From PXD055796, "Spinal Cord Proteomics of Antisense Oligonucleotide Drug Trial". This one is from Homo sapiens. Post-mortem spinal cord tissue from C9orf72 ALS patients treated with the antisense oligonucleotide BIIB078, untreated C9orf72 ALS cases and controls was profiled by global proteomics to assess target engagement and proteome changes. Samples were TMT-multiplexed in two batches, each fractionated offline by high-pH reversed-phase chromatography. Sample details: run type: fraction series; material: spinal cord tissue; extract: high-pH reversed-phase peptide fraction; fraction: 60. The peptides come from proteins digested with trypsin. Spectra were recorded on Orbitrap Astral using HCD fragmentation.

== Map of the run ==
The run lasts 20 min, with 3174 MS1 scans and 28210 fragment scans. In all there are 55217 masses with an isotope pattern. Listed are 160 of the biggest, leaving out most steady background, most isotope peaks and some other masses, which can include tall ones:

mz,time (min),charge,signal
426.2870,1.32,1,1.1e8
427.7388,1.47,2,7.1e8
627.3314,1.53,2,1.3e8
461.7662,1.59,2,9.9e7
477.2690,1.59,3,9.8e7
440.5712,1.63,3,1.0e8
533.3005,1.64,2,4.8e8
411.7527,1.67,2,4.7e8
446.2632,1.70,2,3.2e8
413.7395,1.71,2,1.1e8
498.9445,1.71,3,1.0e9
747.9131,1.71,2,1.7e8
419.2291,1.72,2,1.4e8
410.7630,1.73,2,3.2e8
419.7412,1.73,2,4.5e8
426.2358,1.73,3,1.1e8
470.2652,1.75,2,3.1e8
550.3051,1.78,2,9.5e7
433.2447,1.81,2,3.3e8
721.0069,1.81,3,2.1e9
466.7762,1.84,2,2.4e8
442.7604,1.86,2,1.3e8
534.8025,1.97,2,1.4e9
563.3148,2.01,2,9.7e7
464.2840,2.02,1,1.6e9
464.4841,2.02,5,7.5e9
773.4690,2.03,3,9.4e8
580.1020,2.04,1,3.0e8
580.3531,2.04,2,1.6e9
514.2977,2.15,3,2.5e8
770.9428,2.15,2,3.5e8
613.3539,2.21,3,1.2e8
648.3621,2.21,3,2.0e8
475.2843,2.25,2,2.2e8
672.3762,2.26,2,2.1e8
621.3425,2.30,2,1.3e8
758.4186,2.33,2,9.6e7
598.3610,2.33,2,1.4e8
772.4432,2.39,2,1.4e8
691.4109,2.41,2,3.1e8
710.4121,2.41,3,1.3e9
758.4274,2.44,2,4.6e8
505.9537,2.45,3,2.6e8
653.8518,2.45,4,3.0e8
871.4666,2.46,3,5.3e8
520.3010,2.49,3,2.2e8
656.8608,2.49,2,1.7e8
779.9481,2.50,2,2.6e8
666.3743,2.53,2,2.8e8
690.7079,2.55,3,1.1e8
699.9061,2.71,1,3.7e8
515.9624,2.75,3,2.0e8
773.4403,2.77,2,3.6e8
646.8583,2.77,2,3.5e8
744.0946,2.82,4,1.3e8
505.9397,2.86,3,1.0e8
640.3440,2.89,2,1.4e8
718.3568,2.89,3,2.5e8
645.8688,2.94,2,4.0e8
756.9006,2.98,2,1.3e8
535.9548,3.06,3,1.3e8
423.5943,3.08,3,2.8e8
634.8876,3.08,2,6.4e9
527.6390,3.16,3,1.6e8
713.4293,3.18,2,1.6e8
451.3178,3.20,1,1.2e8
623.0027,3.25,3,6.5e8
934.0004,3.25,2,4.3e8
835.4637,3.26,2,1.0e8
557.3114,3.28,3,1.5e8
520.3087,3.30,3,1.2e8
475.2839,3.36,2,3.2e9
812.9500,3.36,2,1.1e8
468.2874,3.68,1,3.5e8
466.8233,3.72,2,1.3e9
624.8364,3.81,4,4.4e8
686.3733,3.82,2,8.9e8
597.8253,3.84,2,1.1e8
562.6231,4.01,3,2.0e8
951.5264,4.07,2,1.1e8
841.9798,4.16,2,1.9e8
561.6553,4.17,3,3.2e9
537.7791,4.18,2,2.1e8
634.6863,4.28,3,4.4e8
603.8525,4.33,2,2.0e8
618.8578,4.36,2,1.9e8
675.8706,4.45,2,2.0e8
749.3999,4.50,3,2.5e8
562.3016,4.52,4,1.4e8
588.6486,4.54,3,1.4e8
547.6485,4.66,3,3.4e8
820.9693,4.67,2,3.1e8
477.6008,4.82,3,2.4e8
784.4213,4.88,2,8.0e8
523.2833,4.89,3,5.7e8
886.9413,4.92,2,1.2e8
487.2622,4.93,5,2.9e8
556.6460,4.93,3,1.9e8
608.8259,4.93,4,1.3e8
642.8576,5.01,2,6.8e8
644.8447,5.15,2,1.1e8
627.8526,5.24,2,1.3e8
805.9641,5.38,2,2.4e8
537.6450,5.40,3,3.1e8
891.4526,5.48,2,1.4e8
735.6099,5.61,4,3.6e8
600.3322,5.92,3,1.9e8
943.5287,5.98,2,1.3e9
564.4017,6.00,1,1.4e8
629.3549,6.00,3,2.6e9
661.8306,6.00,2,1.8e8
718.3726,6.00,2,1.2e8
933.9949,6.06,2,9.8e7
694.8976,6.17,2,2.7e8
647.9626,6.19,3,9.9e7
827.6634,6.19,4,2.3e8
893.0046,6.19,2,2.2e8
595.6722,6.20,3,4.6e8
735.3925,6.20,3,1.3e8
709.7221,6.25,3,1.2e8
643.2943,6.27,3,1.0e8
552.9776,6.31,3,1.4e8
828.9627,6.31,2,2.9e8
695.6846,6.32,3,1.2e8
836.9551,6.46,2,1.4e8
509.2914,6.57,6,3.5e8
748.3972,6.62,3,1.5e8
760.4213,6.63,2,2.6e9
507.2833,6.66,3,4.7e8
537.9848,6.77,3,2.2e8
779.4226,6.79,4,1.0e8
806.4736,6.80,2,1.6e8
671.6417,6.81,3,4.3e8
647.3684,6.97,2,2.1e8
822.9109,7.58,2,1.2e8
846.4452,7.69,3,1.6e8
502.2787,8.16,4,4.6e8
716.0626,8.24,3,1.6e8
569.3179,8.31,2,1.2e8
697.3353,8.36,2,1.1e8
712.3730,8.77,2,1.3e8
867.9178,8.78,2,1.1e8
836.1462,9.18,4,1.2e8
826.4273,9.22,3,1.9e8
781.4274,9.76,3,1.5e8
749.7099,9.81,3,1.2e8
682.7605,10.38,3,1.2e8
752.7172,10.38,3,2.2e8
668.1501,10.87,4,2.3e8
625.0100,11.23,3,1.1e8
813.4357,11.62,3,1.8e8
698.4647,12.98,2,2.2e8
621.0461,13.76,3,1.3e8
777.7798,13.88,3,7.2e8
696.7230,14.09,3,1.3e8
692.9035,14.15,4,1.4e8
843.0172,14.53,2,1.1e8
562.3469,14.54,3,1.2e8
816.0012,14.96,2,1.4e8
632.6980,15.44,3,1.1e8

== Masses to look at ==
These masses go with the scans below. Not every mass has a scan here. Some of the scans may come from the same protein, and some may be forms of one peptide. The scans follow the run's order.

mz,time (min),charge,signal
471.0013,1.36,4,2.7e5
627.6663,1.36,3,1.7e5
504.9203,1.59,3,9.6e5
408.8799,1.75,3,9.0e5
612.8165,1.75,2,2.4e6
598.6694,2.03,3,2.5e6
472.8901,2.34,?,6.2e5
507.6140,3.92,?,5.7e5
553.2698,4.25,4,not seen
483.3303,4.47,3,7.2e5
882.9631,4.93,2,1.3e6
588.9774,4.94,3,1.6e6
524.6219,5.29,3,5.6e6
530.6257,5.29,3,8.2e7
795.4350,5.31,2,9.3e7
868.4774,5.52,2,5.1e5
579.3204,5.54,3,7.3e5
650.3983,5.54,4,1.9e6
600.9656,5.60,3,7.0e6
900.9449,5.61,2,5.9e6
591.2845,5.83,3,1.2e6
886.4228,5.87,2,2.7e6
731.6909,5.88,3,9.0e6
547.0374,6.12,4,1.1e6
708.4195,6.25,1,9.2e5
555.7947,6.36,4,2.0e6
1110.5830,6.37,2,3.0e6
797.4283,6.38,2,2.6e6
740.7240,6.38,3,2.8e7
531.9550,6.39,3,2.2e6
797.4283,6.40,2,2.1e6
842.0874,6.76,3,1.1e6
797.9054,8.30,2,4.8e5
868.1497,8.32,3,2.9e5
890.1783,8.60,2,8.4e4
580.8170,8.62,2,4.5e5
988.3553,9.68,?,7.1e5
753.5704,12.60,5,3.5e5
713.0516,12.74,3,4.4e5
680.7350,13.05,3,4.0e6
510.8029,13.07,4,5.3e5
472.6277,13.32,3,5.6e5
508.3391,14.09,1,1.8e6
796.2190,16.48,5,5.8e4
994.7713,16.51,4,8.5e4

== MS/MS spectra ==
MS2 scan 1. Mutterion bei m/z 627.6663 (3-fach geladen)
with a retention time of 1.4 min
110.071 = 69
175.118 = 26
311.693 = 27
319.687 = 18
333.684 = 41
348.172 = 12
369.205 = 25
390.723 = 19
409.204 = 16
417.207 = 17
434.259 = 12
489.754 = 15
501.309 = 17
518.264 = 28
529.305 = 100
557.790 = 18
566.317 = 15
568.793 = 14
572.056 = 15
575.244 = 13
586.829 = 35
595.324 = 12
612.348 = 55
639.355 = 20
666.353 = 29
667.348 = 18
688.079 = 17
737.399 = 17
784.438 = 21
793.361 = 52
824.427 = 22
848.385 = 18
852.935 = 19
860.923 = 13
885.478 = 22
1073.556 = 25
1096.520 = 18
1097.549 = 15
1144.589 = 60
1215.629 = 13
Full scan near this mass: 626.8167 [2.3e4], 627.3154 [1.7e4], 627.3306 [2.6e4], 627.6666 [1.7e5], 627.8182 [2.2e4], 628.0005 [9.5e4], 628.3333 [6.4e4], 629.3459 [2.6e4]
Potential peptides:
  [TMTpro]-SHHAASTTTAPTPAAR (99%)
From: E3 ubiquitin-protein ligase HUWE1 (HUWE1, Q7Z6Z7)
Assignments: 110.071 [immonium H], 175.118 [y1], 333.684 [b3^2], 369.205 [b4^2], 489.754 [b7-18^2], 501.309 [a2], 529.305 [b2], 595.324 [y6-17], 612.348 [y6], 666.353 [b3], 737.399 [b4], 784.438 [y8], 885.478 [y9], 1073.556 [y11], 1097.549 [b8], 1144.589 [y12], 1215.629 [y13]

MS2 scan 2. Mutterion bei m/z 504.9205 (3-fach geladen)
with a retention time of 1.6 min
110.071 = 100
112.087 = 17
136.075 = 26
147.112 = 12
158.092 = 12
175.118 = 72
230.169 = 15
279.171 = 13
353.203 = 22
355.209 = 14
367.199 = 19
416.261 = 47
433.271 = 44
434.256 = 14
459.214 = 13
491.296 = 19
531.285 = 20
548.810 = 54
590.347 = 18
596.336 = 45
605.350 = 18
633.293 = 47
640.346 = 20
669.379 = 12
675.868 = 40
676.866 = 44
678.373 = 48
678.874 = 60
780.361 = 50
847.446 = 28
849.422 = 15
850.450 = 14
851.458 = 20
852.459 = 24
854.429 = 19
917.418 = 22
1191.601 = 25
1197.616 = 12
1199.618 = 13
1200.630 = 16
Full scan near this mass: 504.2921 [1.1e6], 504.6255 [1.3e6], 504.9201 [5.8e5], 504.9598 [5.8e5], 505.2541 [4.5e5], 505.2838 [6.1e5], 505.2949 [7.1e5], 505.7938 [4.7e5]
Potential peptides:
  [TMTpro]-QYHFESNQR (99%)
From: Peroxisomal biogenesis factor 3 (PEX3, P56589)
Assignments: 110.071 [immonium H], 112.087 [immonium R-17], 136.075 [immonium Y], 158.092 [y1-17], 175.118 [y1], 367.199 [b3^2], 433.271 [b1], 459.214 [y7^2], 596.336 [b2], 633.293 [y5], 780.361 [y6], 917.418 [y7]

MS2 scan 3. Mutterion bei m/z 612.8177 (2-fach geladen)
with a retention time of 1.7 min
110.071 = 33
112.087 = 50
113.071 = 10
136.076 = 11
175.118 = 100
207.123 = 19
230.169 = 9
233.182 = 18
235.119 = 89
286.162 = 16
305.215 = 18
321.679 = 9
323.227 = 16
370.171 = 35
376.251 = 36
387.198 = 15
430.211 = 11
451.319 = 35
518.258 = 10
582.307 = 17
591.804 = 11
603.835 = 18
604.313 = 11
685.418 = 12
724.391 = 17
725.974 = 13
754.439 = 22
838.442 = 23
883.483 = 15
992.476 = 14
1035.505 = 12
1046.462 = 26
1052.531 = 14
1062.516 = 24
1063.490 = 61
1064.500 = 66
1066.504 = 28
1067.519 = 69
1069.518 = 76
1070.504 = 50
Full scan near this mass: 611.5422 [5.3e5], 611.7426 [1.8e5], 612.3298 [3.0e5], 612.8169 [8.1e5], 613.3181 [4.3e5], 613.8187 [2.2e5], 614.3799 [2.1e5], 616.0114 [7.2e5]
Potential peptides:
  [TMTpro]-ASFNNPDR (98%)
From: UV excision repair protein RAD23 homolog B (RAD23B, P54727)
Assignments: 112.087 [immonium R-17], 175.118 [y1], 305.215 [whole tag], 370.171 [y3-17], 376.251 [b1], 387.198 [y3], 724.391 [b4], 838.442 [b5]

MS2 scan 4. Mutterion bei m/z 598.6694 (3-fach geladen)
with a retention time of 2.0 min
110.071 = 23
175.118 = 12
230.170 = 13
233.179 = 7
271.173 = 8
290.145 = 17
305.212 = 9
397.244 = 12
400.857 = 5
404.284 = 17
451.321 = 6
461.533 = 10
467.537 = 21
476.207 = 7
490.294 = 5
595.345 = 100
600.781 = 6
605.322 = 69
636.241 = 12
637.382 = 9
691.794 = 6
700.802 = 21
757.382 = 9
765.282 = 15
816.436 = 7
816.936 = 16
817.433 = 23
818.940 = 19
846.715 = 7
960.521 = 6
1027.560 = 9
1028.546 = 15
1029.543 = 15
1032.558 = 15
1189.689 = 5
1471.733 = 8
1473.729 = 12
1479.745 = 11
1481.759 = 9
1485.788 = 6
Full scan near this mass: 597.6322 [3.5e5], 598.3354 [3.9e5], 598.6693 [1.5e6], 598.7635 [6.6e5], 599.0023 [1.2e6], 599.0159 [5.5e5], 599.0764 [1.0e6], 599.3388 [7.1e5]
Potential peptides:
  [TMTpro]-GQDPLADRGEK[TMTpro] (99%)
From: Major vault protein (MVP, Q14764)
Assignments: 305.212 [whole tag], 397.244 [y4^2], 451.321 [y1], 490.294 [b2], 595.345 [y8^2], 605.322 [b3], 637.382 [y3], 1189.689 [y8]

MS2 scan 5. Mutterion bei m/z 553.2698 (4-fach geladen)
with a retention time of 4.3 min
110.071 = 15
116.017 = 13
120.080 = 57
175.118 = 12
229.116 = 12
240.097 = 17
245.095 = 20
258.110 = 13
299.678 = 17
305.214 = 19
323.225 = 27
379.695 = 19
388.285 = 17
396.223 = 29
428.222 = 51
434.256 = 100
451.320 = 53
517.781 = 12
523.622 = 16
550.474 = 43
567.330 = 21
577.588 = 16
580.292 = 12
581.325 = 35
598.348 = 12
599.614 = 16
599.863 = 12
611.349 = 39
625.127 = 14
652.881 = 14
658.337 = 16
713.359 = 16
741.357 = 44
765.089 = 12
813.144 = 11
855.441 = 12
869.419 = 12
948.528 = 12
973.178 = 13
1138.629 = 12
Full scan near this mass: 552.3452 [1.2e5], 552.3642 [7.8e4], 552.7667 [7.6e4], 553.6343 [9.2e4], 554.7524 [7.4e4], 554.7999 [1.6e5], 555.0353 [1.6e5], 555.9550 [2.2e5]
Potential peptides:
  [TMTpro]-EFC[Carbamidomethyl]QQEVEPM[Oxidation]C[Carbamidomethyl]K[TMTpro] selected as M+1 (95%)
  [TMTpro]-EFC[Carbamidomethyl]QQEVEP[Oxidation]MC[Carbamidomethyl]K[TMTpro] selected as M+1 (5%)
The site of the modification is ambiguous.
From: Ubiquitin thioesterase OTUB1 (OTUB1, Q96FW1)
Assignments for the first candidate: 120.080 [immonium F], 229.116 [internal EV], 240.097 [internal QE-18], 245.095 [internal PM[Oxidation]], 258.110 [internal QE], 305.214 [whole tag], 379.695 [y3^2], 396.223 [y4-64^2], 428.222 [y4^2], 434.256 [b1], 451.320 [y1], 581.325 [b2], 611.349 [y2], 713.359 [a3], 741.357 [b3], 855.441 [y4], 869.419 [b4]

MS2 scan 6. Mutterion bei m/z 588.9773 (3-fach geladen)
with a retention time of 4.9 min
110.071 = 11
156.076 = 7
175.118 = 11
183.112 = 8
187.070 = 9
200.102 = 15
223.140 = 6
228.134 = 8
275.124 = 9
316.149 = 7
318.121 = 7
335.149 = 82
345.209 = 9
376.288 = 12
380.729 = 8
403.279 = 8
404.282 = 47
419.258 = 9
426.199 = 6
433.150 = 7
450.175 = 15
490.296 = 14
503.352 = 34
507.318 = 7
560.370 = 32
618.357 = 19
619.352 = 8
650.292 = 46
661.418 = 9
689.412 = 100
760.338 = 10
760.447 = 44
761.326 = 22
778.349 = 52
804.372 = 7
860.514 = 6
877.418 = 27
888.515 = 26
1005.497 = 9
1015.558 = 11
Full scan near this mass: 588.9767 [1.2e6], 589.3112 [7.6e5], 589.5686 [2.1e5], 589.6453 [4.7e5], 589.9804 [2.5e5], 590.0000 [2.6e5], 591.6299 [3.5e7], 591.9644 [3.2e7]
Potential peptides:
  [TMTpro]-VVGEAQVQSLDC[Carbamidomethyl]R (99%)
From: Interferon regulatory factor 9 (IRF9, Q00978)
Assignments: 175.118 [y1], 187.070 [internal GE], 200.102 [internal AQ], 228.134 [internal QV], 316.149 [internal SLD], 318.121 [y2-17], 335.149 [y2], 376.288 [a1], 404.282 [b1], 433.150 [y3-17], 450.175 [y3], 503.352 [b2], 560.370 [b3], 650.292 [y5], 661.418 [a4], 689.412 [b4], 760.338 [y6-18], 760.447 [b5], 761.326 [y6-17], 778.349 [y6], 860.514 [a6], 877.418 [y7], 888.515 [b6]

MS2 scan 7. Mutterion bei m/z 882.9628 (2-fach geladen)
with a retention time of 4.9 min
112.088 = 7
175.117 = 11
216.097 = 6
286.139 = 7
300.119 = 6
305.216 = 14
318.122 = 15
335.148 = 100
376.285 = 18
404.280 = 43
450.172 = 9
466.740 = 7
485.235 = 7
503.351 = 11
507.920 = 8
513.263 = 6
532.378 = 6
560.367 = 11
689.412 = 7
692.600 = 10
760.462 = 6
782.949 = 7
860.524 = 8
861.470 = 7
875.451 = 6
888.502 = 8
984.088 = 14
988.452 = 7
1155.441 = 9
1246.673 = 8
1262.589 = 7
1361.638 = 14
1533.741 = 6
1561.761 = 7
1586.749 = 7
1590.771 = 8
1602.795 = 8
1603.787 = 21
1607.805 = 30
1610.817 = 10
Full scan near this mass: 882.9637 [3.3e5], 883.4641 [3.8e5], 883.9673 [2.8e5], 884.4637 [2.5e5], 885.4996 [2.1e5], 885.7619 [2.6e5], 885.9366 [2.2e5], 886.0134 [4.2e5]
Same neutral mass as scan 6, in a different charge state and at about the same time. Recurring here: scan 6's b2, b3, b4, b5, b6, y1, y2 and y3.
Potential peptides:
  [TMTpro]-VVGEAQVQSLDC[Carbamidomethyl]R (99%)
From: Interferon regulatory factor 9 (IRF9, Q00978)
Assignments: 175.117 [y1], 216.097 [internal QS], 286.139 [internal VGE], 318.122 [y2-17], 335.148 [y2], 376.285 [a1], 404.280 [b1], 450.172 [y3], 503.351 [b2], 532.378 [a3], 560.367 [b3], 689.412 [b4], 760.462 [b5], 888.502 [b6], 988.452 [y8-17], 1262.589 [y11], 1361.638 [y12], 1590.771 [b12]

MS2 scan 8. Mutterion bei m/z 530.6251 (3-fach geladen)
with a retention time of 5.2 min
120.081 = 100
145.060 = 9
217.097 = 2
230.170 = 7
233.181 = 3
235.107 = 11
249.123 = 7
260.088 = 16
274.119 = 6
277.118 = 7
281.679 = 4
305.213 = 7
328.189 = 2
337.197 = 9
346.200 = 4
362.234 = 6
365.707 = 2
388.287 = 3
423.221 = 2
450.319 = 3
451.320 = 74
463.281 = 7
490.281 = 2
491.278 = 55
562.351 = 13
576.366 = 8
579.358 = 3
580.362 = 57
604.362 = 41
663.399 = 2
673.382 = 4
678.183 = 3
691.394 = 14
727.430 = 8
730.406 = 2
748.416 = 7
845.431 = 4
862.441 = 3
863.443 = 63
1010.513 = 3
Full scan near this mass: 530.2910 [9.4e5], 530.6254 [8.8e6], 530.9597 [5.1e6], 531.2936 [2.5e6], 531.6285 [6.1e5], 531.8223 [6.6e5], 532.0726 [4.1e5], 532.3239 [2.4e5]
Potential peptides:
  [TMTpro]-GELSGDFEK[TMTpro] (99%)
From: Annexin A6 (ANXA6, P08133)
Assignments: 120.081 [immonium F], 145.060 [internal SG], 249.123 [internal FE-28], 260.088 [internal SGD], 277.118 [internal FE], 281.679 [y2-18^2], 305.213 [whole tag], 362.234 [b1], 451.320 [y1], 463.281 [a2], 491.278 [b2], 562.351 [y2-18], 576.366 [a3], 580.362 [y2], 604.362 [b3], 663.399 [a4], 673.382 [b4-18], 691.394 [b4], 727.430 [y3], 730.406 [b5-18], 748.416 [b5], 845.431 [b6-18], 863.443 [b6], 1010.513 [b7]

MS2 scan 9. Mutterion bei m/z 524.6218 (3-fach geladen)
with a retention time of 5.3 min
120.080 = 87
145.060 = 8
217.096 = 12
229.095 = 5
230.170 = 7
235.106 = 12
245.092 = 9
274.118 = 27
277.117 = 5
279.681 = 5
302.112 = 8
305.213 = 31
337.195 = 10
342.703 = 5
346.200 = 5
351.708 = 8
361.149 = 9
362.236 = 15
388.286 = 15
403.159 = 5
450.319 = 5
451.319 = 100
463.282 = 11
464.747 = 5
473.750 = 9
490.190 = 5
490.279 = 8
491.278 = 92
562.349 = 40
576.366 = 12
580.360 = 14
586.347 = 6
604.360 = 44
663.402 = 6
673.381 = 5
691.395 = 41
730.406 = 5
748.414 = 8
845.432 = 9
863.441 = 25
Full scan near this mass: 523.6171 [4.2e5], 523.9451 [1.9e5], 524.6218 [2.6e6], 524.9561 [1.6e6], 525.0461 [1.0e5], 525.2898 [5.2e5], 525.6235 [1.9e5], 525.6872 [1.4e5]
Potential peptides:
  [TMTpro]-GELSGDFE[Dehydrated]K[TMTpro] (45%)
  [TMTpro]-GELSGD[Dehydrated]FEK[TMTpro] (40%)
The site of the modification is ambiguous.
From: Annexin A6 (ANXA6, P08133)
Assignments for the first candidate: 120.080 [immonium F], 145.060 [internal SG], 305.213 [whole tag], 362.236 [b1], 451.319 [y1], 463.282 [a2], 491.278 [b2], 562.349 [y2], 576.366 [a3], 586.347 [b3-18], 604.360 [b3], 663.402 [a4], 673.381 [b4-18], 691.395 [b4], 730.406 [b5-18], 748.414 [b5], 845.432 [b6-18], 863.441 [b6]

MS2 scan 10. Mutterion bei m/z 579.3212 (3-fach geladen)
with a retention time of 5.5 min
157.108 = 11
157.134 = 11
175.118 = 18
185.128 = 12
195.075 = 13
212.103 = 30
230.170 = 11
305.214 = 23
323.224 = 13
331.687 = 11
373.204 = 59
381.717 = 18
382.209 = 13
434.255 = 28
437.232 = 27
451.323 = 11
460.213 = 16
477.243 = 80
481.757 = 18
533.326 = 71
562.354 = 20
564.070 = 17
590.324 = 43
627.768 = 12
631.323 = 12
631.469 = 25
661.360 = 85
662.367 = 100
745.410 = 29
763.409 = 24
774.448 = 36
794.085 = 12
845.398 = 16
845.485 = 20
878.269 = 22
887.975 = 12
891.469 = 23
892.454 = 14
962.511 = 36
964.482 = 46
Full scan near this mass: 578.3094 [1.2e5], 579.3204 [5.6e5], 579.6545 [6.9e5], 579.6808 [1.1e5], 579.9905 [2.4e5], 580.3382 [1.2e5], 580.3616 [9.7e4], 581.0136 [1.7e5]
Potential peptides:
  [TMTpro]-EVETQALALSTNR (99%)
From: Nucleolar protein 9 (NOP9, Q86U38)
Assignments: 157.108 [y1-18], 157.134 [internal AL-28], 175.118 [y1], 185.128 [internal AL], 305.214 [whole tag], 434.255 [b1], 460.213 [y4-17], 477.243 [y4], 533.326 [b2], 590.324 [y5], 661.360 [y6], 662.367 [b3], 745.410 [b4-18], 763.409 [b4], 774.448 [y7], 845.485 [y8], 891.469 [b5], 962.511 [b6]

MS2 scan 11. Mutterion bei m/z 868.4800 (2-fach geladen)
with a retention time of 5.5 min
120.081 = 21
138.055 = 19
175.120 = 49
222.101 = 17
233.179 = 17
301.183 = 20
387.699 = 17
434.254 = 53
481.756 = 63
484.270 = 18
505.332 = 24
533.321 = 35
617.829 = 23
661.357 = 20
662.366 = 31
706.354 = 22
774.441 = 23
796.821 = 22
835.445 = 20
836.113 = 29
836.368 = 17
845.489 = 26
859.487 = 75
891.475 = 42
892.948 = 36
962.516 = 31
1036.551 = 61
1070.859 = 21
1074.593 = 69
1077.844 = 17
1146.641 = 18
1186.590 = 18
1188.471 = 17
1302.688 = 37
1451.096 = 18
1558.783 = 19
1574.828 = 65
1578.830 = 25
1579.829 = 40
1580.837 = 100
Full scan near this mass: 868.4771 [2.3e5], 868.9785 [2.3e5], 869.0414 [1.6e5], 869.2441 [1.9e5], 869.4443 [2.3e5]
The same neutral mass as scan 10, in a different charge state and at about the same time. Recurring here: that scan's b2, b3, b5, b6, y1, y6, y7 and y8.
Potential peptides:
  [TMTpro]-EVETQALALSTNR (99%)
From: Nucleolar protein 9 (NOP9, Q86U38)
Assignments: 175.120 [y1], 434.254 [b1], 505.332 [a2], 533.321 [b2], 661.357 [y6], 662.366 [b3], 774.441 [y7], 845.489 [y8], 859.487 [p-18^2], 891.475 [b5], 962.516 [b6], 1074.593 [y10], 1146.641 [b8], 1186.590 [y11-17], 1302.688 [y12]

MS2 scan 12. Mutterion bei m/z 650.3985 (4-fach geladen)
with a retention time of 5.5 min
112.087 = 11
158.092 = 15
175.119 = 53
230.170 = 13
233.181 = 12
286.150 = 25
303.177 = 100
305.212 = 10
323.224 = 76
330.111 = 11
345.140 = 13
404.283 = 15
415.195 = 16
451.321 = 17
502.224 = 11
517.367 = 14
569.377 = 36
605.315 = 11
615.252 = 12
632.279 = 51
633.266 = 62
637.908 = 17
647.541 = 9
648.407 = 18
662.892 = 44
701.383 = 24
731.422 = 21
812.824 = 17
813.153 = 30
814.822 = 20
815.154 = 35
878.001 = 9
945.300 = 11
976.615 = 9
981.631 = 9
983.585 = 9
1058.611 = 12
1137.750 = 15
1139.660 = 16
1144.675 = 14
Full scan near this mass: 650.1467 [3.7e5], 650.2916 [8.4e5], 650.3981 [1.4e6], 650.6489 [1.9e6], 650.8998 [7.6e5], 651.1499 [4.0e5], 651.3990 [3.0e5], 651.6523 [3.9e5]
Potential peptides: unidentified

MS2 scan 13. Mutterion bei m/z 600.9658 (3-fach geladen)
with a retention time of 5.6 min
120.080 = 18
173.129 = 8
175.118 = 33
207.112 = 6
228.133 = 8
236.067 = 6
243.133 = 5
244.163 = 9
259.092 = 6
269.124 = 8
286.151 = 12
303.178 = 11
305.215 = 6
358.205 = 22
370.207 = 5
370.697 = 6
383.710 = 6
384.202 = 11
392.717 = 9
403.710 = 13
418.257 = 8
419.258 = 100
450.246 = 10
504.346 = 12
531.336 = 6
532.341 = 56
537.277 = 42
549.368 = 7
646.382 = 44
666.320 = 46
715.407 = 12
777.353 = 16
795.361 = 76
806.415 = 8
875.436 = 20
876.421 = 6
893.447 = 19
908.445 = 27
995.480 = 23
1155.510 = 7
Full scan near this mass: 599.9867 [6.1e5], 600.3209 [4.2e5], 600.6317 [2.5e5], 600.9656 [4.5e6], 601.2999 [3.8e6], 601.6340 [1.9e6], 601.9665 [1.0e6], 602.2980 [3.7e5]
Potential peptides:
  [TMTpro]-NINC[Carbamidomethyl]SIEESFQR (99%)
From: Hydroxymethylglutaryl-CoA lyase, mitochondrial (HMGCL, P35914)
Assignments: 120.080 [immonium F], 175.118 [y1], 228.133 [internal IN], 243.133 [internal IE], 259.092 [internal EE], 286.151 [y2-17], 303.178 [y2], 305.215 [whole tag], 419.258 [b1], 450.246 [y3], 504.346 [a2], 532.341 [b2], 537.277 [y4], 646.382 [b3], 666.320 [y5], 777.353 [y6-18], 795.361 [y6], 806.415 [b4], 875.436 [b5-18], 876.421 [b5-17], 893.447 [b5], 908.445 [y7], 995.480 [y8], 1155.510 [y9]

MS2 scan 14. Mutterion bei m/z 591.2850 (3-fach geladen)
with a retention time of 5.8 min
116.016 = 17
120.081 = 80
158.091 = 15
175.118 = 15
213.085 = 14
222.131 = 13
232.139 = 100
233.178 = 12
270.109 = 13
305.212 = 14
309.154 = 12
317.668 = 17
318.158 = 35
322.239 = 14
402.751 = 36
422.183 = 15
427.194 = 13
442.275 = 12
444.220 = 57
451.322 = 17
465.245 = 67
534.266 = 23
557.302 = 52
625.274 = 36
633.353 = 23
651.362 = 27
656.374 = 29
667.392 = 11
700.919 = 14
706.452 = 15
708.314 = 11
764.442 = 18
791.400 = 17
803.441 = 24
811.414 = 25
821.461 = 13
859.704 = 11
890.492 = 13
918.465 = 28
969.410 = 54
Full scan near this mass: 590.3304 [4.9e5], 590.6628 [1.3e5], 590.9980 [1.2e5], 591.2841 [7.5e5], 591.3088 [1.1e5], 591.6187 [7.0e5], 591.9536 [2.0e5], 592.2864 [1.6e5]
Potential peptides:
  [TMTpro]-C[Carbamidomethyl]C[Carbamidomethyl]TQDFVLPDGR (99%)
From: Cytochrome P450 4F11 (CYP4F11, Q9HBI6)
Assignments: 120.081 [immonium F], 158.091 [y1-17], 175.118 [y1], 213.085 [internal PD], 232.139 [y2], 270.109 [internal PDG], 305.212 [whole tag], 427.194 [y4-17], 444.220 [y4], 465.245 [b1], 557.302 [y5], 625.274 [b2], 656.374 [y6], 708.314 [b3-18], 803.441 [y7], 918.465 [y8], 969.410 [b5]

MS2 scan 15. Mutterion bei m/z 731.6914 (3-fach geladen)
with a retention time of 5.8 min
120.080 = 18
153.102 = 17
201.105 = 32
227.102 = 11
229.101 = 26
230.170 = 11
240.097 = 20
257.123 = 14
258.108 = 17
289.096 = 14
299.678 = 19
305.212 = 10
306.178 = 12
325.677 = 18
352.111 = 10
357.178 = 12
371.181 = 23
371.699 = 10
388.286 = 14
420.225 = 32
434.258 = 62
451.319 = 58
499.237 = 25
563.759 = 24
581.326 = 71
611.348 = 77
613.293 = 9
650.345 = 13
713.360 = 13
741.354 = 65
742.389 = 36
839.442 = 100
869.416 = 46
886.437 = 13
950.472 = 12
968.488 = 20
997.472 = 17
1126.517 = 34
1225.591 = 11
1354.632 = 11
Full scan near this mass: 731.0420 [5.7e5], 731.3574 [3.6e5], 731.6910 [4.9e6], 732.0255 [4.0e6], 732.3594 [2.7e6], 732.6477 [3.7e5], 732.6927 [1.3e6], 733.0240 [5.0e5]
Potential peptides:
  [TMTpro]-EFC[Carbamidomethyl]QQEVEPMC[Carbamidomethyl]K[TMTpro] (99%)
From: Ubiquitin thioesterase OTUB1 (OTUB1, Q96FW1)
Assignments: 120.080 [immonium F], 201.105 [internal PM-28], 227.102 [internal EP], 229.101 [internal PM], 240.097 [internal QE-18], 257.123 [internal QQ], 258.108 [internal QE], 289.096 [internal C[Carbamidomethyl]Q], 305.212 [whole tag], 306.178 [y2^2], 357.178 [internal QEV], 371.699 [y3^2], 420.225 [y4^2], 434.258 [b1], 451.319 [y1], 581.326 [b2], 611.348 [y2], 713.360 [a3], 741.354 [b3], 742.389 [y3], 839.442 [y4], 869.416 [b4], 950.472 [y5-18], 968.488 [y5], 997.472 [b5], 1126.517 [b6], 1225.591 [b7], 1354.632 [b8]

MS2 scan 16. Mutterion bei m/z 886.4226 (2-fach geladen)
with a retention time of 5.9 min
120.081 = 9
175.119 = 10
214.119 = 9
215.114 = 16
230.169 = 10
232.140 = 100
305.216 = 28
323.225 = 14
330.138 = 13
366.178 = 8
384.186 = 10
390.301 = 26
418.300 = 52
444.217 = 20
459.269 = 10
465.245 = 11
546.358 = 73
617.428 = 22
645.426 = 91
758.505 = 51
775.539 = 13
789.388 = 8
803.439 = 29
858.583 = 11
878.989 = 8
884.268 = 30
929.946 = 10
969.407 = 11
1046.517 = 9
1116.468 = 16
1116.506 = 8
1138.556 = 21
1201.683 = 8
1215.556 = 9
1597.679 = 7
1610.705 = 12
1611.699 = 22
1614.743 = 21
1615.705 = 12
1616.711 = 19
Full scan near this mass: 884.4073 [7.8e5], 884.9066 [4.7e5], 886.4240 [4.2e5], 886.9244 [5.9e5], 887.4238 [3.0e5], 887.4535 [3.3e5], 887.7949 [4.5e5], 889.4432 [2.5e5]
Same neutral mass as scan 14, in a different charge state and at about the same time. Recurring here: scan 14's b1, b5, y1, y2, y4 and y7.
Potential peptides:
  [TMTpro]-C[Carbamidomethyl]C[Carbamidomethyl]TQDFVLPDGR (99%)
From: Cytochrome P450 4F11 (CYP4F11, Q9HBI6)
Assignments: 120.081 [immonium F], 175.119 [y1], 215.114 [y2-17], 232.140 [y2], 305.216 [whole tag], 330.138 [y3-17], 444.217 [y4], 465.245 [b1], 803.439 [y7], 969.407 [b5], 1046.517 [y9], 1116.468 [b6], 1215.556 [b7]

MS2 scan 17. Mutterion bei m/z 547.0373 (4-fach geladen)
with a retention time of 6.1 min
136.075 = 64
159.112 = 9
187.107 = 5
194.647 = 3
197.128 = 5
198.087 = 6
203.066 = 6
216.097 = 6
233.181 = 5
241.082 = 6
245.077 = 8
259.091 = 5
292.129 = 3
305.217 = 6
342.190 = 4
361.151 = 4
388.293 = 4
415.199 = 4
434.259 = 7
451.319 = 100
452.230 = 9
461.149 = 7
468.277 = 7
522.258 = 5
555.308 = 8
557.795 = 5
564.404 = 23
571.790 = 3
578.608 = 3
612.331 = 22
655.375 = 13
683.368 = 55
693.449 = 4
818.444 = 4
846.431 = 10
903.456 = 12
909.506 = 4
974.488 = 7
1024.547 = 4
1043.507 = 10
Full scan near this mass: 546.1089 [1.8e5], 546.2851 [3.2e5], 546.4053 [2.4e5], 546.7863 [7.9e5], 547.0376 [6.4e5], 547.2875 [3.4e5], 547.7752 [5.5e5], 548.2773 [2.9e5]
Potential peptides:
  [TMTpro]-YSGAYGASVSDEELK[TMTpro] selected as M+1 (99%)
From: MICOS complex subunit MIC19 (CHCHD3, Q9NX63)
Assignments: 136.075 [immonium Y], 159.112 [internal SV-28], 187.107 [internal SV], 198.087 [internal SGA-18], 203.066 [internal SD], 216.097 [internal SGA], 241.082 [internal EE-18], 245.077 [internal DE], 259.091 [internal EE], 292.129 [internal GAY], 305.217 [whole tag], 451.319 [y1], 461.149 [internal SDEE], 468.277 [b1], 555.308 [b2], 564.404 [y2], 612.331 [b3], 655.375 [a4], 683.368 [b4], 693.449 [y3], 846.431 [b5], 903.456 [b6], 974.488 [b7], 1024.547 [y6], 1043.507 [b8-18]

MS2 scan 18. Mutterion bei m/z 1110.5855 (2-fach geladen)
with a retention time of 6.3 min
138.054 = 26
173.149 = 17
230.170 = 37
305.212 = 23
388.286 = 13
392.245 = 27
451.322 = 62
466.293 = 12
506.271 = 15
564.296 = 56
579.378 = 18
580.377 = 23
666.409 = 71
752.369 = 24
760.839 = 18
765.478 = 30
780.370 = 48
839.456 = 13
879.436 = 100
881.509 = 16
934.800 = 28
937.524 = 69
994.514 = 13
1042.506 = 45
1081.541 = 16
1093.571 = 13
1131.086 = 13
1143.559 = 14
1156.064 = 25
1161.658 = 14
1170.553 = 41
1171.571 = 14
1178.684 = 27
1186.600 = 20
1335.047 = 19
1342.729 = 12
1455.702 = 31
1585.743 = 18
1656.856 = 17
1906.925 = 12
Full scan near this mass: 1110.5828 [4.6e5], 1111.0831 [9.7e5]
Potential peptides:
  [TMTpro]-SGDSEVYQLGDVSQK[TMTpro] (99%)
From: Single-stranded DNA-binding protein, mitochondrial (SSBP1, Q04837)
Assignments: 305.212 [whole tag], 392.245 [b1], 451.322 [y1], 564.296 [b3], 579.378 [y2], 666.409 [y3], 752.369 [a5], 765.478 [y4], 780.370 [b5], 879.436 [b6], 937.524 [y6], 1042.506 [b7], 1161.658 [y8-17], 1170.553 [b8], 1178.684 [y8], 1455.702 [b11], 1656.856 [y12]

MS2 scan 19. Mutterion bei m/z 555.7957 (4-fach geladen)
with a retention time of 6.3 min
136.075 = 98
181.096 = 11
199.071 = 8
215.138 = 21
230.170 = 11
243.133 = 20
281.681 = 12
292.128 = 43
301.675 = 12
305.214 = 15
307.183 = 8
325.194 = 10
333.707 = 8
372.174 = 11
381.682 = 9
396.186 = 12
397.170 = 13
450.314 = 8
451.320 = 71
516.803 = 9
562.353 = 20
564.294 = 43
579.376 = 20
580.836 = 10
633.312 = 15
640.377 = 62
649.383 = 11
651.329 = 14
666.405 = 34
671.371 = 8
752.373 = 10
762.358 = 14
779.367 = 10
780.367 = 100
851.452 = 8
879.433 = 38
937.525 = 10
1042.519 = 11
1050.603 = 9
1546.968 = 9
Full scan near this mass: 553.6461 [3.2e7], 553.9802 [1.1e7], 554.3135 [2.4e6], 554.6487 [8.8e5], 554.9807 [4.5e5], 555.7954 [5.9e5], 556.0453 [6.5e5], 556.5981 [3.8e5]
The same neutral mass as scan 18, at another charge and at about the same time. The peaks in common include that scan's b3, b5, b6, b7, y1, y2, y3 and y6.
Potential peptides:
  [TMTpro]-SGDSEVYQLGDVSQK[TMTpro] (99%)
From: Single-stranded DNA-binding protein, mitochondrial (SSBP1, Q04837)
Assignments: 136.075 [immonium Y], 281.681 [y2-17^2], 292.128 [internal YQ], 305.214 [whole tag], 325.194 [y3-17^2], 333.707 [y3^2], 451.320 [y1], 516.803 [y7-18^2], 562.353 [y2-17], 564.294 [b3], 579.376 [y2], 580.836 [y8-18^2], 633.312 [b4-18], 649.383 [y3-17], 651.329 [b4], 666.405 [y3], 671.371 [y9^2], 752.373 [a5], 762.358 [b5-18], 780.367 [b5], 879.433 [b6], 937.525 [y6], 1042.519 [b7], 1050.603 [y7]

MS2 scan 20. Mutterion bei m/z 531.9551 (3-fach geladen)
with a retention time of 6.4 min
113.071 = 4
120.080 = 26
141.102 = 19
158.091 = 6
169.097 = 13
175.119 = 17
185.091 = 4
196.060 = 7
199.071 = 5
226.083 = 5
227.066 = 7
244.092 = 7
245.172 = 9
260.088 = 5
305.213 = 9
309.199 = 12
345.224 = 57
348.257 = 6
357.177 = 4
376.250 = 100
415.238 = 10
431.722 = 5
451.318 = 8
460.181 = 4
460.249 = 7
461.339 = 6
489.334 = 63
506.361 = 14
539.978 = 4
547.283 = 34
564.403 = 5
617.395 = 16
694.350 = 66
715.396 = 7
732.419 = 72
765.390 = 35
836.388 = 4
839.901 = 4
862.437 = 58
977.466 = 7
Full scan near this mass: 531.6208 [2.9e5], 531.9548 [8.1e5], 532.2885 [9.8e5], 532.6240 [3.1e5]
Potential peptides:
  [TMTpro]-AIQDPAFSDGIR (99%)
From: E3 ubiquitin-protein ligase HUWE1 (HUWE1, Q7Z6Z7)
Assignments: 120.080 [immonium F], 141.102 [internal PA-28], 158.091 [y1-17], 169.097 [internal PA], 175.119 [y1], 244.092 [internal QD], 260.088 [internal SDG], 305.213 [whole tag], 345.224 [y3], 348.257 [a1], 357.177 [internal IQD], 376.250 [b1], 431.722 [y8^2], 460.249 [y4], 461.339 [a2], 489.334 [b2], 547.283 [y5], 617.395 [b3], 694.350 [y6], 715.396 [b4-17], 732.419 [b4], 765.390 [y7], 862.437 [y8], 977.466 [y9]

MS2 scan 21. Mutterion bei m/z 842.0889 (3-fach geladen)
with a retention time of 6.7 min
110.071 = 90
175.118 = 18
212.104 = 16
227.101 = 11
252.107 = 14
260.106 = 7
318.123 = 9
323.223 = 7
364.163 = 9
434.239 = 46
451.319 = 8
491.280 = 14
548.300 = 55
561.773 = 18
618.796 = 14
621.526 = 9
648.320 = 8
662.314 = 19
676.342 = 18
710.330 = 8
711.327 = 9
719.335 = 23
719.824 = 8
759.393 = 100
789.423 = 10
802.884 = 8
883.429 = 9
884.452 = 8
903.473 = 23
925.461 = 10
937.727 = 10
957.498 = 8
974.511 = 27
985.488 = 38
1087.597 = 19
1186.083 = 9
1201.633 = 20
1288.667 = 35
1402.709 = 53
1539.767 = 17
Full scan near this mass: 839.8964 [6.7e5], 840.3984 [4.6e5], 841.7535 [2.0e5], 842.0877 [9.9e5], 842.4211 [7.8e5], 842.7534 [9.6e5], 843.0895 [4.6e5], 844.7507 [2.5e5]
Potential peptides:
  [TMTpro]-EGGPNPEHNSNLANILEVC[Carbamidomethyl]R (99%)
From: Translational activator of cytochrome c oxidase 1 (TACO1, Q9BSH4)
Assignments: 110.071 [immonium H], 175.118 [y1], 212.104 [internal PN], 227.101 [internal PE], 252.107 [internal HN], 260.106 [internal VC[Carbamidomethyl]], 318.123 [y2-17], 364.163 [internal PEH], 491.280 [b2], 548.300 [b3], 561.773 [b8^2], 618.796 [b9^2], 662.314 [b10^2], 676.342 [y5], 710.330 [b11-18^2], 719.335 [b11^2], 759.393 [b5], 789.423 [y6], 802.884 [b13-17^2], 883.429 [y15^2], 903.473 [y7], 957.498 [y8-17], 974.511 [y8], 985.488 [b7], 1087.597 [y9], 1201.633 [y10], 1288.667 [y11], 1402.709 [y12], 1539.767 [y13]

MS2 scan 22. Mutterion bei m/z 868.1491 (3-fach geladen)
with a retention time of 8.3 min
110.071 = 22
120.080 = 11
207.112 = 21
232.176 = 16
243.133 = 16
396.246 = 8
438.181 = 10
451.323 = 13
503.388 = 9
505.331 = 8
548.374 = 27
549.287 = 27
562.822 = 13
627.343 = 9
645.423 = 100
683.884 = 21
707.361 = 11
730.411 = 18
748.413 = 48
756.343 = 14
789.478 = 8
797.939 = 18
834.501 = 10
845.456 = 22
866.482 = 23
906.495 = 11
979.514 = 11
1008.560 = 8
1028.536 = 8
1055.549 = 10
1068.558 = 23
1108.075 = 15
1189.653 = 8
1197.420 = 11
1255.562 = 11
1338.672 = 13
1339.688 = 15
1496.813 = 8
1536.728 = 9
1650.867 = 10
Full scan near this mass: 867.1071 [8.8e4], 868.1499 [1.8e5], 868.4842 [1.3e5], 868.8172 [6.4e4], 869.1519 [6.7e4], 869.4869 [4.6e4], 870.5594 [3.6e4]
Potential peptides:
  [TMTpro]-EK[TMTpro]EEELEVSFEPPK[TMTpro] (99%)
From: 2'-5'-oligoadenylate synthase 2 (OAS2, P29728)
Assignments: 120.080 [immonium F], 243.133 [internal EL], 451.323 [y1], 548.374 [y2], 562.822 [b4^2], 627.343 [b5^2], 645.423 [y3], 683.884 [b6^2], 748.413 [b7^2], 797.939 [b8^2], 979.514 [b11^2], 1008.560 [y6]

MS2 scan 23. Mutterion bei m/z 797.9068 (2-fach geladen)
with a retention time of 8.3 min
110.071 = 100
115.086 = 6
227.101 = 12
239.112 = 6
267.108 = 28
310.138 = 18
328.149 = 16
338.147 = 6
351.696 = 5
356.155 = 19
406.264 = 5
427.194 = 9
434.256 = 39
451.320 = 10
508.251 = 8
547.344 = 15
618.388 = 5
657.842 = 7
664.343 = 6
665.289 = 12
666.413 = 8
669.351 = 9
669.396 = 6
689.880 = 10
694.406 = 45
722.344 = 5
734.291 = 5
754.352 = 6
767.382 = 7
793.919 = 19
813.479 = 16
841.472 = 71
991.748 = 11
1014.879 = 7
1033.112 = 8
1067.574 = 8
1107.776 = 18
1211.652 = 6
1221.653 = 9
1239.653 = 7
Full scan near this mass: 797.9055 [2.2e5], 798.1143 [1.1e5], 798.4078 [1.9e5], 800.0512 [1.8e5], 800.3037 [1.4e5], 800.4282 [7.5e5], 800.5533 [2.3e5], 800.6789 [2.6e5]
Potential peptides:
  [TMTpro]-EIFFPETAHEA (99%)
From: Phosphomannomutase 1 (PMM1, Q92871)
Assignments: 110.071 [immonium H], 227.101 [internal PE], 239.112 [internal HE-28], 267.108 [internal HE], 310.138 [internal PET-18], 328.149 [internal PET], 338.147 [y3-18], 356.155 [y3], 406.264 [a1], 427.194 [y4], 434.256 [b1], 547.344 [b2], 665.289 [internal PETAHE], 666.413 [a3], 694.406 [b3], 813.479 [a4], 841.472 [b4], 1067.574 [b6], 1211.652 [a8], 1221.653 [b8-18], 1239.653 [b8]

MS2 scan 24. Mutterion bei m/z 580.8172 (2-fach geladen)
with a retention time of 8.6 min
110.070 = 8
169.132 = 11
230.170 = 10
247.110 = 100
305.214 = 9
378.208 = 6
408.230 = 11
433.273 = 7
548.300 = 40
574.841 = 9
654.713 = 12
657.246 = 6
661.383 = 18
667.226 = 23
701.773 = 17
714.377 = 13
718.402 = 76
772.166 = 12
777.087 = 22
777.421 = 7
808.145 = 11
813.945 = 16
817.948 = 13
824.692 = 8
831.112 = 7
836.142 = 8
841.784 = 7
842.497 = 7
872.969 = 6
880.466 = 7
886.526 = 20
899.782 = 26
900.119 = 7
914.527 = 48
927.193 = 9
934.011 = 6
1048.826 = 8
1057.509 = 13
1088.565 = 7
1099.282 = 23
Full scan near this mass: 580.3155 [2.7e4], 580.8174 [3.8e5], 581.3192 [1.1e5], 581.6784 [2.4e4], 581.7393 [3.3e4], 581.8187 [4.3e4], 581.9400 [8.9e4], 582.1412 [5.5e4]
Potential peptides:
  [TMTpro]-QDLGPVPM (98%)
From: HLA class II histocompatibility antigen gamma chain (CD74, P04233)
Assignments: 247.110 [y2], 305.214 [whole tag], 433.273 [b1], 548.300 [b2], 661.383 [b3], 718.402 [b4], 886.526 [a6], 914.527 [b6]

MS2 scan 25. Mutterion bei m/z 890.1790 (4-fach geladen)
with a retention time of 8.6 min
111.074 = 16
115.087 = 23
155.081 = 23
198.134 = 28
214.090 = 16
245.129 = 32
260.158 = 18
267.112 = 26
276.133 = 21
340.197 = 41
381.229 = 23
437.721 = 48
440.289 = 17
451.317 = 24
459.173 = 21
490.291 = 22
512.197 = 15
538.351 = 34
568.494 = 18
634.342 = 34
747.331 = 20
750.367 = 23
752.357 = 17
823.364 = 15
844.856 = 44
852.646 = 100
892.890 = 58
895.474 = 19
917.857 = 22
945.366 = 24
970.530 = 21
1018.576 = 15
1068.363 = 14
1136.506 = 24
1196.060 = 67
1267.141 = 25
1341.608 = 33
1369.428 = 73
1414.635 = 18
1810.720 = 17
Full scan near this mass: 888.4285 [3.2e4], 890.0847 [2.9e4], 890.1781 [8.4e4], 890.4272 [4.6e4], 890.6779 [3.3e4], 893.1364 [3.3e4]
Potential peptides: no confident match

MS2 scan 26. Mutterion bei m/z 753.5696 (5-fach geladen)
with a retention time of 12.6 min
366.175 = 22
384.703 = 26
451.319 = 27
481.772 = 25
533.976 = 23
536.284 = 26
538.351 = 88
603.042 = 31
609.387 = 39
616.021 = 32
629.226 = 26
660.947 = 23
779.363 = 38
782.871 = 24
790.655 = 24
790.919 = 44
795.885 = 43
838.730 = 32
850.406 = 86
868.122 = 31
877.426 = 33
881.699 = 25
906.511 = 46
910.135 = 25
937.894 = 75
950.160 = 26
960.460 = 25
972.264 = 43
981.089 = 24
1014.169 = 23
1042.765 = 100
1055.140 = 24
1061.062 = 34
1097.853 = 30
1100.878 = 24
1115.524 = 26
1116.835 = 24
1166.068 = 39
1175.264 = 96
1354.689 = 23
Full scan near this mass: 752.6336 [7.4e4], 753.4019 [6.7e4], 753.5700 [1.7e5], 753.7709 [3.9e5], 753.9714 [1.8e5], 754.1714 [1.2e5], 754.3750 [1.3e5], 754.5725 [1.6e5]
Potential peptides:
  [Acetyl]-SHVAVENALGLDQQFAGLDLNSSDNQSGGSTASK[TMTpro] (60%)
From: ATP-dependent RNA helicase DDX3X (DDX3X, O00571), if the peptide is right
Assignments: 366.175 [b3], 451.319 [y1], 536.284 [b5], 538.351 [y2], 609.387 [y3], 779.363 [b7], 850.406 [b8]

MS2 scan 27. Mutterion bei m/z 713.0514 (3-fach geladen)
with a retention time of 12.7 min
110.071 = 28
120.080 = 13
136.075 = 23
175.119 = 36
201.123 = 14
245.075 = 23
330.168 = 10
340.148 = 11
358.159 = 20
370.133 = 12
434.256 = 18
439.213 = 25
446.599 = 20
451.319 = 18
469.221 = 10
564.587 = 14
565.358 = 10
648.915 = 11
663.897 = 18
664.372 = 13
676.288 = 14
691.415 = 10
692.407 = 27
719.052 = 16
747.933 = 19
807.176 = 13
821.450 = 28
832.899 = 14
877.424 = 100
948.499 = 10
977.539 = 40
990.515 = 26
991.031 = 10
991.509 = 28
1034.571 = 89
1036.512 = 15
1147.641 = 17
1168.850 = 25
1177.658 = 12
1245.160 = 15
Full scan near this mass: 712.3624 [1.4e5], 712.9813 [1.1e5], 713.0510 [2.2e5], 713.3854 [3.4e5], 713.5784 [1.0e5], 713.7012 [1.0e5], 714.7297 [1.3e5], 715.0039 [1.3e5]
Potential peptides:
  [TMTpro]-EQADELLGGVEGAYILR (99%)
From: Beta-chimaerin (CHN2, P52757)
Assignments: 136.075 [immonium Y], 175.119 [y1], 245.075 [internal DE], 340.148 [internal DEL-18], 358.159 [internal DEL], 434.256 [b1], 692.407 [y6], 821.450 [y7], 877.424 [b5], 977.539 [y9], 1147.641 [y11]

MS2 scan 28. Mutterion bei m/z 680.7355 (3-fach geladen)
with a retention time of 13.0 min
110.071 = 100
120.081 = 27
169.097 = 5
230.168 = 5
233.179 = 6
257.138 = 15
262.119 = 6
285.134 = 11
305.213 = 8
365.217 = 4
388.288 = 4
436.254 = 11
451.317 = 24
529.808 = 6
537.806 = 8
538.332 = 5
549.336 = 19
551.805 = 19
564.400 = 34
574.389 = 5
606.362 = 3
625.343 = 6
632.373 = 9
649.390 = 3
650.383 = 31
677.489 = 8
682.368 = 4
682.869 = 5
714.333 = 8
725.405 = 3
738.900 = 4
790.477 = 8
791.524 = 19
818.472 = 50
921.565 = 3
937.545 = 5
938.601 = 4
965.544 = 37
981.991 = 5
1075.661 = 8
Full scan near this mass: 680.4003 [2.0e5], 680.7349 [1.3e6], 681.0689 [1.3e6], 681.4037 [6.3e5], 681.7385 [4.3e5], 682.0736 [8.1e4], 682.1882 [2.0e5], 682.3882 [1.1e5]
Potential peptides:
  [TMTpro]-MLTPAFHFNILK[TMTpro] (99%)
From: Cytochrome P450 4F11 (CYP4F11, Q9HBI6) (or a close relative)
Assignments: 110.071 [immonium H], 120.081 [immonium F], 169.097 [internal PA], 257.138 [internal FH-28], 262.119 [internal FN], 285.134 [internal FH], 305.213 [whole tag], 436.254 [b1], 451.317 [y1], 538.332 [y6^2], 549.336 [b2], 551.805 [b7^2], 564.400 [y2], 625.343 [b8^2], 632.373 [b3-18], 650.383 [b3], 677.489 [y3], 682.368 [b9^2], 682.869 [b9^2 isotope], 714.333 [internal PAFHFN], 738.900 [b10^2], 790.477 [a5], 791.524 [y4], 818.472 [b5], 921.565 [y5-17], 937.545 [a6], 938.601 [y5], 965.544 [b6], 1075.661 [y6]

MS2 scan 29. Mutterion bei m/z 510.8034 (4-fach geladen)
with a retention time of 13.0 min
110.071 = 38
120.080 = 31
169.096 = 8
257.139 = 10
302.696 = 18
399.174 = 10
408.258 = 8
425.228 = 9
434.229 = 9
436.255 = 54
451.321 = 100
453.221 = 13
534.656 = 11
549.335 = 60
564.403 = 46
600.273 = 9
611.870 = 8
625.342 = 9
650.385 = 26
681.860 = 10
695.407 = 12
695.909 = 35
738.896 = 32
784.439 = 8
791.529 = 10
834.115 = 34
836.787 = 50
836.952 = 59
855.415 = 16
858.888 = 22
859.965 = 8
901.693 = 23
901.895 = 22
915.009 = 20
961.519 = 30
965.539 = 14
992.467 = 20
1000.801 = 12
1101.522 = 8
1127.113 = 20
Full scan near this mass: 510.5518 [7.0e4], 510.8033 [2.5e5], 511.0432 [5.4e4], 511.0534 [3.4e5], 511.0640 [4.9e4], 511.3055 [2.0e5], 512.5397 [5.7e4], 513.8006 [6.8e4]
Same neutral mass as scan 28, at another charge and at about the same time. Shared peaks include scan 28's b2, b3, b6, b8^2, b10^2, y1, y2 and y4.
Potential peptides:
  [TMTpro]-MLTPAFHFNILK[TMTpro] (99%)
From: Cytochrome P450 4F11 (CYP4F11, Q9HBI6) (or a close relative)
Assignments: 110.071 [immonium H], 120.080 [immonium F], 169.096 [internal PA], 399.174 [internal HFN], 408.258 [a1], 436.255 [b1], 451.321 [y1], 453.221 [internal PAFH], 549.335 [b2], 564.403 [y2], 611.870 [y7^2], 625.342 [b8^2], 650.385 [b3], 695.909 [y9^2], 738.896 [b10^2], 791.529 [y4], 965.539 [b6]

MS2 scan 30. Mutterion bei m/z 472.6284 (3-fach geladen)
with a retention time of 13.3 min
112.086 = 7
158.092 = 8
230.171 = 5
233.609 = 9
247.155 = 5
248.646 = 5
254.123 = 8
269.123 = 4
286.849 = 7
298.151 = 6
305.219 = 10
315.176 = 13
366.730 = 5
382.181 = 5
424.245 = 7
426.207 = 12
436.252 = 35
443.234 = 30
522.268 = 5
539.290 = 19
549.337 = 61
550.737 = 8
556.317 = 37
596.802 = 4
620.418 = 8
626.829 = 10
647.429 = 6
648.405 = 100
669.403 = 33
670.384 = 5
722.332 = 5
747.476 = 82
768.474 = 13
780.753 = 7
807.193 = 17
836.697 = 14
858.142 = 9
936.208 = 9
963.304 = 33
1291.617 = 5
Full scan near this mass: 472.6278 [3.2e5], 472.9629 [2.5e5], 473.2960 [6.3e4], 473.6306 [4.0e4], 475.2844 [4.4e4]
Potential peptides:
  [TMTpro]-MLVVLLQGT[Dehydrated]R (85%)
From: Annexin A6 (ANXA6, P08133)
Assignments: 112.086 [immonium R-17], 158.092 [y3^2], 269.123 [internal QGT[Dehydrated]], 298.151 [y3-17], 315.176 [y3], 426.207 [y4-17], 436.252 [b1], 443.234 [y4], 539.290 [y5-17], 549.337 [b2], 556.317 [y5], 648.405 [b3], 669.403 [y6], 747.476 [b4], 768.474 [y7]

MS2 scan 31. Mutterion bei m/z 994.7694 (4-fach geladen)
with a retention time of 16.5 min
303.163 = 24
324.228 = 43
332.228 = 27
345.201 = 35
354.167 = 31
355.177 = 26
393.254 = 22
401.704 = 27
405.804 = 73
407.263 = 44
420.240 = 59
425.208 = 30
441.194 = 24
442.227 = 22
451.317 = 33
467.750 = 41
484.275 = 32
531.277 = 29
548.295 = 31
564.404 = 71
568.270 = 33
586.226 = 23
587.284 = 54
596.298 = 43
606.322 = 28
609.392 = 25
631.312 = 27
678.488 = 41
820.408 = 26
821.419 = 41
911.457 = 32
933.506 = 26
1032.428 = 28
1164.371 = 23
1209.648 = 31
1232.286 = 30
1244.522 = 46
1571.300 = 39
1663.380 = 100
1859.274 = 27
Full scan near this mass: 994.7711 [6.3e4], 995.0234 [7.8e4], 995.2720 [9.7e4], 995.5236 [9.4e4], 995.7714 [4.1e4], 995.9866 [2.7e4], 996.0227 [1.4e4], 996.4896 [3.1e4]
Potential peptides:
  [TMTpro]-DQGSQLQEALEPDPLLTALESQDC[Carbamidomethyl]VEQLLK[TMTpro] (60%)
From: Serine/threonine-protein phosphatase 6 regulatory subunit 2 (PPP6R2, O75170), if the peptide is right
Assignments: 420.240 [b1], 451.317 [y1], 531.277 [b2-17], 548.295 [b2], 564.404 [y2], 820.408 [b5], 933.506 [b6]

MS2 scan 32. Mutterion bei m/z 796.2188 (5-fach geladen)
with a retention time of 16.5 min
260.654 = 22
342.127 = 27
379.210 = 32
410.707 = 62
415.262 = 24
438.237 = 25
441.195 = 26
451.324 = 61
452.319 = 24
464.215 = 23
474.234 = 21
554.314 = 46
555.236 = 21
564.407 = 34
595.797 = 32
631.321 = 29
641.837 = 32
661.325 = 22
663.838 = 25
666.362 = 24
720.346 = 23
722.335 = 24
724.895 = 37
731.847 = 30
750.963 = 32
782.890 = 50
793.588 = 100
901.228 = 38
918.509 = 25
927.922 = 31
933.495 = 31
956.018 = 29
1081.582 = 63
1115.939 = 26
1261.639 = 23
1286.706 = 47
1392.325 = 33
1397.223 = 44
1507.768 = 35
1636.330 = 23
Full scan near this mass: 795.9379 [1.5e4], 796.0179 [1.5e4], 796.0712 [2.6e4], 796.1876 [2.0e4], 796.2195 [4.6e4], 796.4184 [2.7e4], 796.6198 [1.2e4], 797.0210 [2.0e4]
Potential peptides:
  [TMTpro]-DQGSQLQEALEPDPLLTALESQDC[Carbamidomethyl]VEQLLK[TMTpro] selected as M+1 (60%)
From: Serine/threonine-protein phosphatase 6 regulatory subunit 2 (PPP6R2, O75170), if the peptide is right
Assignments: 451.324 [y1], 564.407 [y2], 933.495 [b6], 1261.639 [b9]

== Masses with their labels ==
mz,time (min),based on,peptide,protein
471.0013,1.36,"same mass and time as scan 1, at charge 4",[TMTpro]-SHHAASTTTAPTPAAR,HUWE1
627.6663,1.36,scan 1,[TMTpro]-SHHAASTTTAPTPAAR,HUWE1
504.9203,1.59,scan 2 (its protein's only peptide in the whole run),[TMTpro]-QYHFESNQR,PEX3 (rests on one peptide)
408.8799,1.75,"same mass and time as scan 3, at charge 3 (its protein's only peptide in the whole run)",[TMTpro]-ASFNNPDR,RAD23B (rests on one peptide)
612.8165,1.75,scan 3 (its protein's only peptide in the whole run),[TMTpro]-ASFNNPDR,RAD23B (rests on one peptide)
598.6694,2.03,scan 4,[TMTpro]-GQDPLADRGEK[TMTpro],MVP
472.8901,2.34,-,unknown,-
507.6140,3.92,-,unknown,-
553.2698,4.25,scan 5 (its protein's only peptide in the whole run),[TMTpro]-EFC[Carbamidomethyl]QQEVEPM[Oxidation]C[Carbamidomethyl]K[TMTpro] selected as M+1 (site uncertain),OTUB1 (rests on one peptide)
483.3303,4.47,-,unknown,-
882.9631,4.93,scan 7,[TMTpro]-VVGEAQVQSLDC[Carbamidomethyl]R,IRF9
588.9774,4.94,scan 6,[TMTpro]-VVGEAQVQSLDC[Carbamidomethyl]R,IRF9
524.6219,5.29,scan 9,[TMTpro]-GELSGDFE[Dehydrated]K[TMTpro] (site uncertain),ANXA6
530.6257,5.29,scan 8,[TMTpro]-GELSGDFEK[TMTpro],ANXA6
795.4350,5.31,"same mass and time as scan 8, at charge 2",[TMTpro]-GELSGDFEK[TMTpro],ANXA6
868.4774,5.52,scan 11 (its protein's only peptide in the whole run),[TMTpro]-EVETQALALSTNR,NOP9 (rests on one peptide)
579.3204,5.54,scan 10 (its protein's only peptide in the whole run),[TMTpro]-EVETQALALSTNR,NOP9 (rests on one peptide)
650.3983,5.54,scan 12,unknown,-
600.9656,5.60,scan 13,[TMTpro]-NINC[Carbamidomethyl]SIEESFQR,HMGCL
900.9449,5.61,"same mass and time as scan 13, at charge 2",[TMTpro]-NINC[Carbamidomethyl]SIEESFQR,HMGCL
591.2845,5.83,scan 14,[TMTpro]-C[Carbamidomethyl]C[Carbamidomethyl]TQDFVLPDGR,CYP4F11
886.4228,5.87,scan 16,[TMTpro]-C[Carbamidomethyl]C[Carbamidomethyl]TQDFVLPDGR,CYP4F11
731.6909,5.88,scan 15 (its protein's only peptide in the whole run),[TMTpro]-EFC[Carbamidomethyl]QQEVEPMC[Carbamidomethyl]K[TMTpro],OTUB1 (rests on one peptide)
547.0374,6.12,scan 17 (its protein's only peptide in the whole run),[TMTpro]-YSGAYGASVSDEELK[TMTpro] selected as M+1,CHCHD3 (rests on one peptide)
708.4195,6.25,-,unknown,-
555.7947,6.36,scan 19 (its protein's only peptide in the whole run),[TMTpro]-SGDSEVYQLGDVSQK[TMTpro],SSBP1 (rests on one peptide)
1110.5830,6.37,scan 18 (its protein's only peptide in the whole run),[TMTpro]-SGDSEVYQLGDVSQK[TMTpro],SSBP1 (rests on one peptide)
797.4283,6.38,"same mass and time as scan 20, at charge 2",[TMTpro]-AIQDPAFSDGIR,HUWE1
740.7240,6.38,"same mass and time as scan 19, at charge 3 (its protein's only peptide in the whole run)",[TMTpro]-SGDSEVYQLGDVSQK[TMTpro],SSBP1 (rests on one peptide)
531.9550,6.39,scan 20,[TMTpro]-AIQDPAFSDGIR,HUWE1
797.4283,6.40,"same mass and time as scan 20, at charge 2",[TMTpro]-AIQDPAFSDGIR,HUWE1
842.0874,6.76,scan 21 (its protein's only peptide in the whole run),[TMTpro]-EGGPNPEHNSNLANILEVC[Carbamidomethyl]R,TACO1 (rests on one peptide)
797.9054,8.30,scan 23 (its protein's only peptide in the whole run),[TMTpro]-EIFFPETAHEA,PMM1 (rests on one peptide)
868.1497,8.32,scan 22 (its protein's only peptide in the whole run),[TMTpro]-EK[TMTpro]EEELEVSFEPPK[TMTpro],OAS2 (rests on one peptide)
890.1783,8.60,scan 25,unknown,-
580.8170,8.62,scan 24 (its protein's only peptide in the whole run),[TMTpro]-QDLGPVPM,CD74 (rests on one peptide)
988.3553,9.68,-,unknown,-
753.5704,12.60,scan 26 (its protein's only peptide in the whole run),[Acetyl]-SHVAVENALGLDQQFAGLDLNSSDNQSGGSTASK[TMTpro] (uncertain),"DDX3X, if the peptide is right (rests on one peptide)"
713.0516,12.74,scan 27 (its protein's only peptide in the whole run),[TMTpro]-EQADELLGGVEGAYILR,CHN2 (rests on one peptide)
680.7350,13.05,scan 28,[TMTpro]-MLTPAFHFNILK[TMTpro],CYP4F11 (or a close relative)
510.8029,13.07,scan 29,[TMTpro]-MLTPAFHFNILK[TMTpro],CYP4F11 (or a close relative)
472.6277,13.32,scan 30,[TMTpro]-MLVVLLQGT[Dehydrated]R,ANXA6
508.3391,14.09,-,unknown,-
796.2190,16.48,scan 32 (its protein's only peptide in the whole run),[TMTpro]-DQGSQLQEALEPDPLLTALESQDC[Carbamidomethyl]VEQLLK[TMTpro] selected as M+1 (uncertain),"PPP6R2, if the peptide is right (rests on one peptide)"
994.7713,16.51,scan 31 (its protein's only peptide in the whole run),[TMTpro]-DQGSQLQEALEPDPLLTALESQDC[Carbamidomethyl]VEQLLK[TMTpro] (uncertain),"PPP6R2, if the peptide is right (rests on one peptide)"

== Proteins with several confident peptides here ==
- Scans 1 and 20: 2 peptides of E3 ubiquitin-protein ligase HUWE1 (HUWE1, Q7Z6Z7). These scans cover residues 518-529 and 1084-1099 of its 4374 residues.
- Scans 8, 9 and 30: 2 peptides of Annexin A6 (ANXA6, P08133). These scans cover residues 157-166 and 232-240 of its 673 residues.
- Scans 14, 16, 28 and 29: 2 peptides of Cytochrome P450 4F11 (CYP4F11, Q9HBI6). These scans cover residues 150-161 and 401-412 of its 524 residues. 1 of the peptides could also come from a close relative.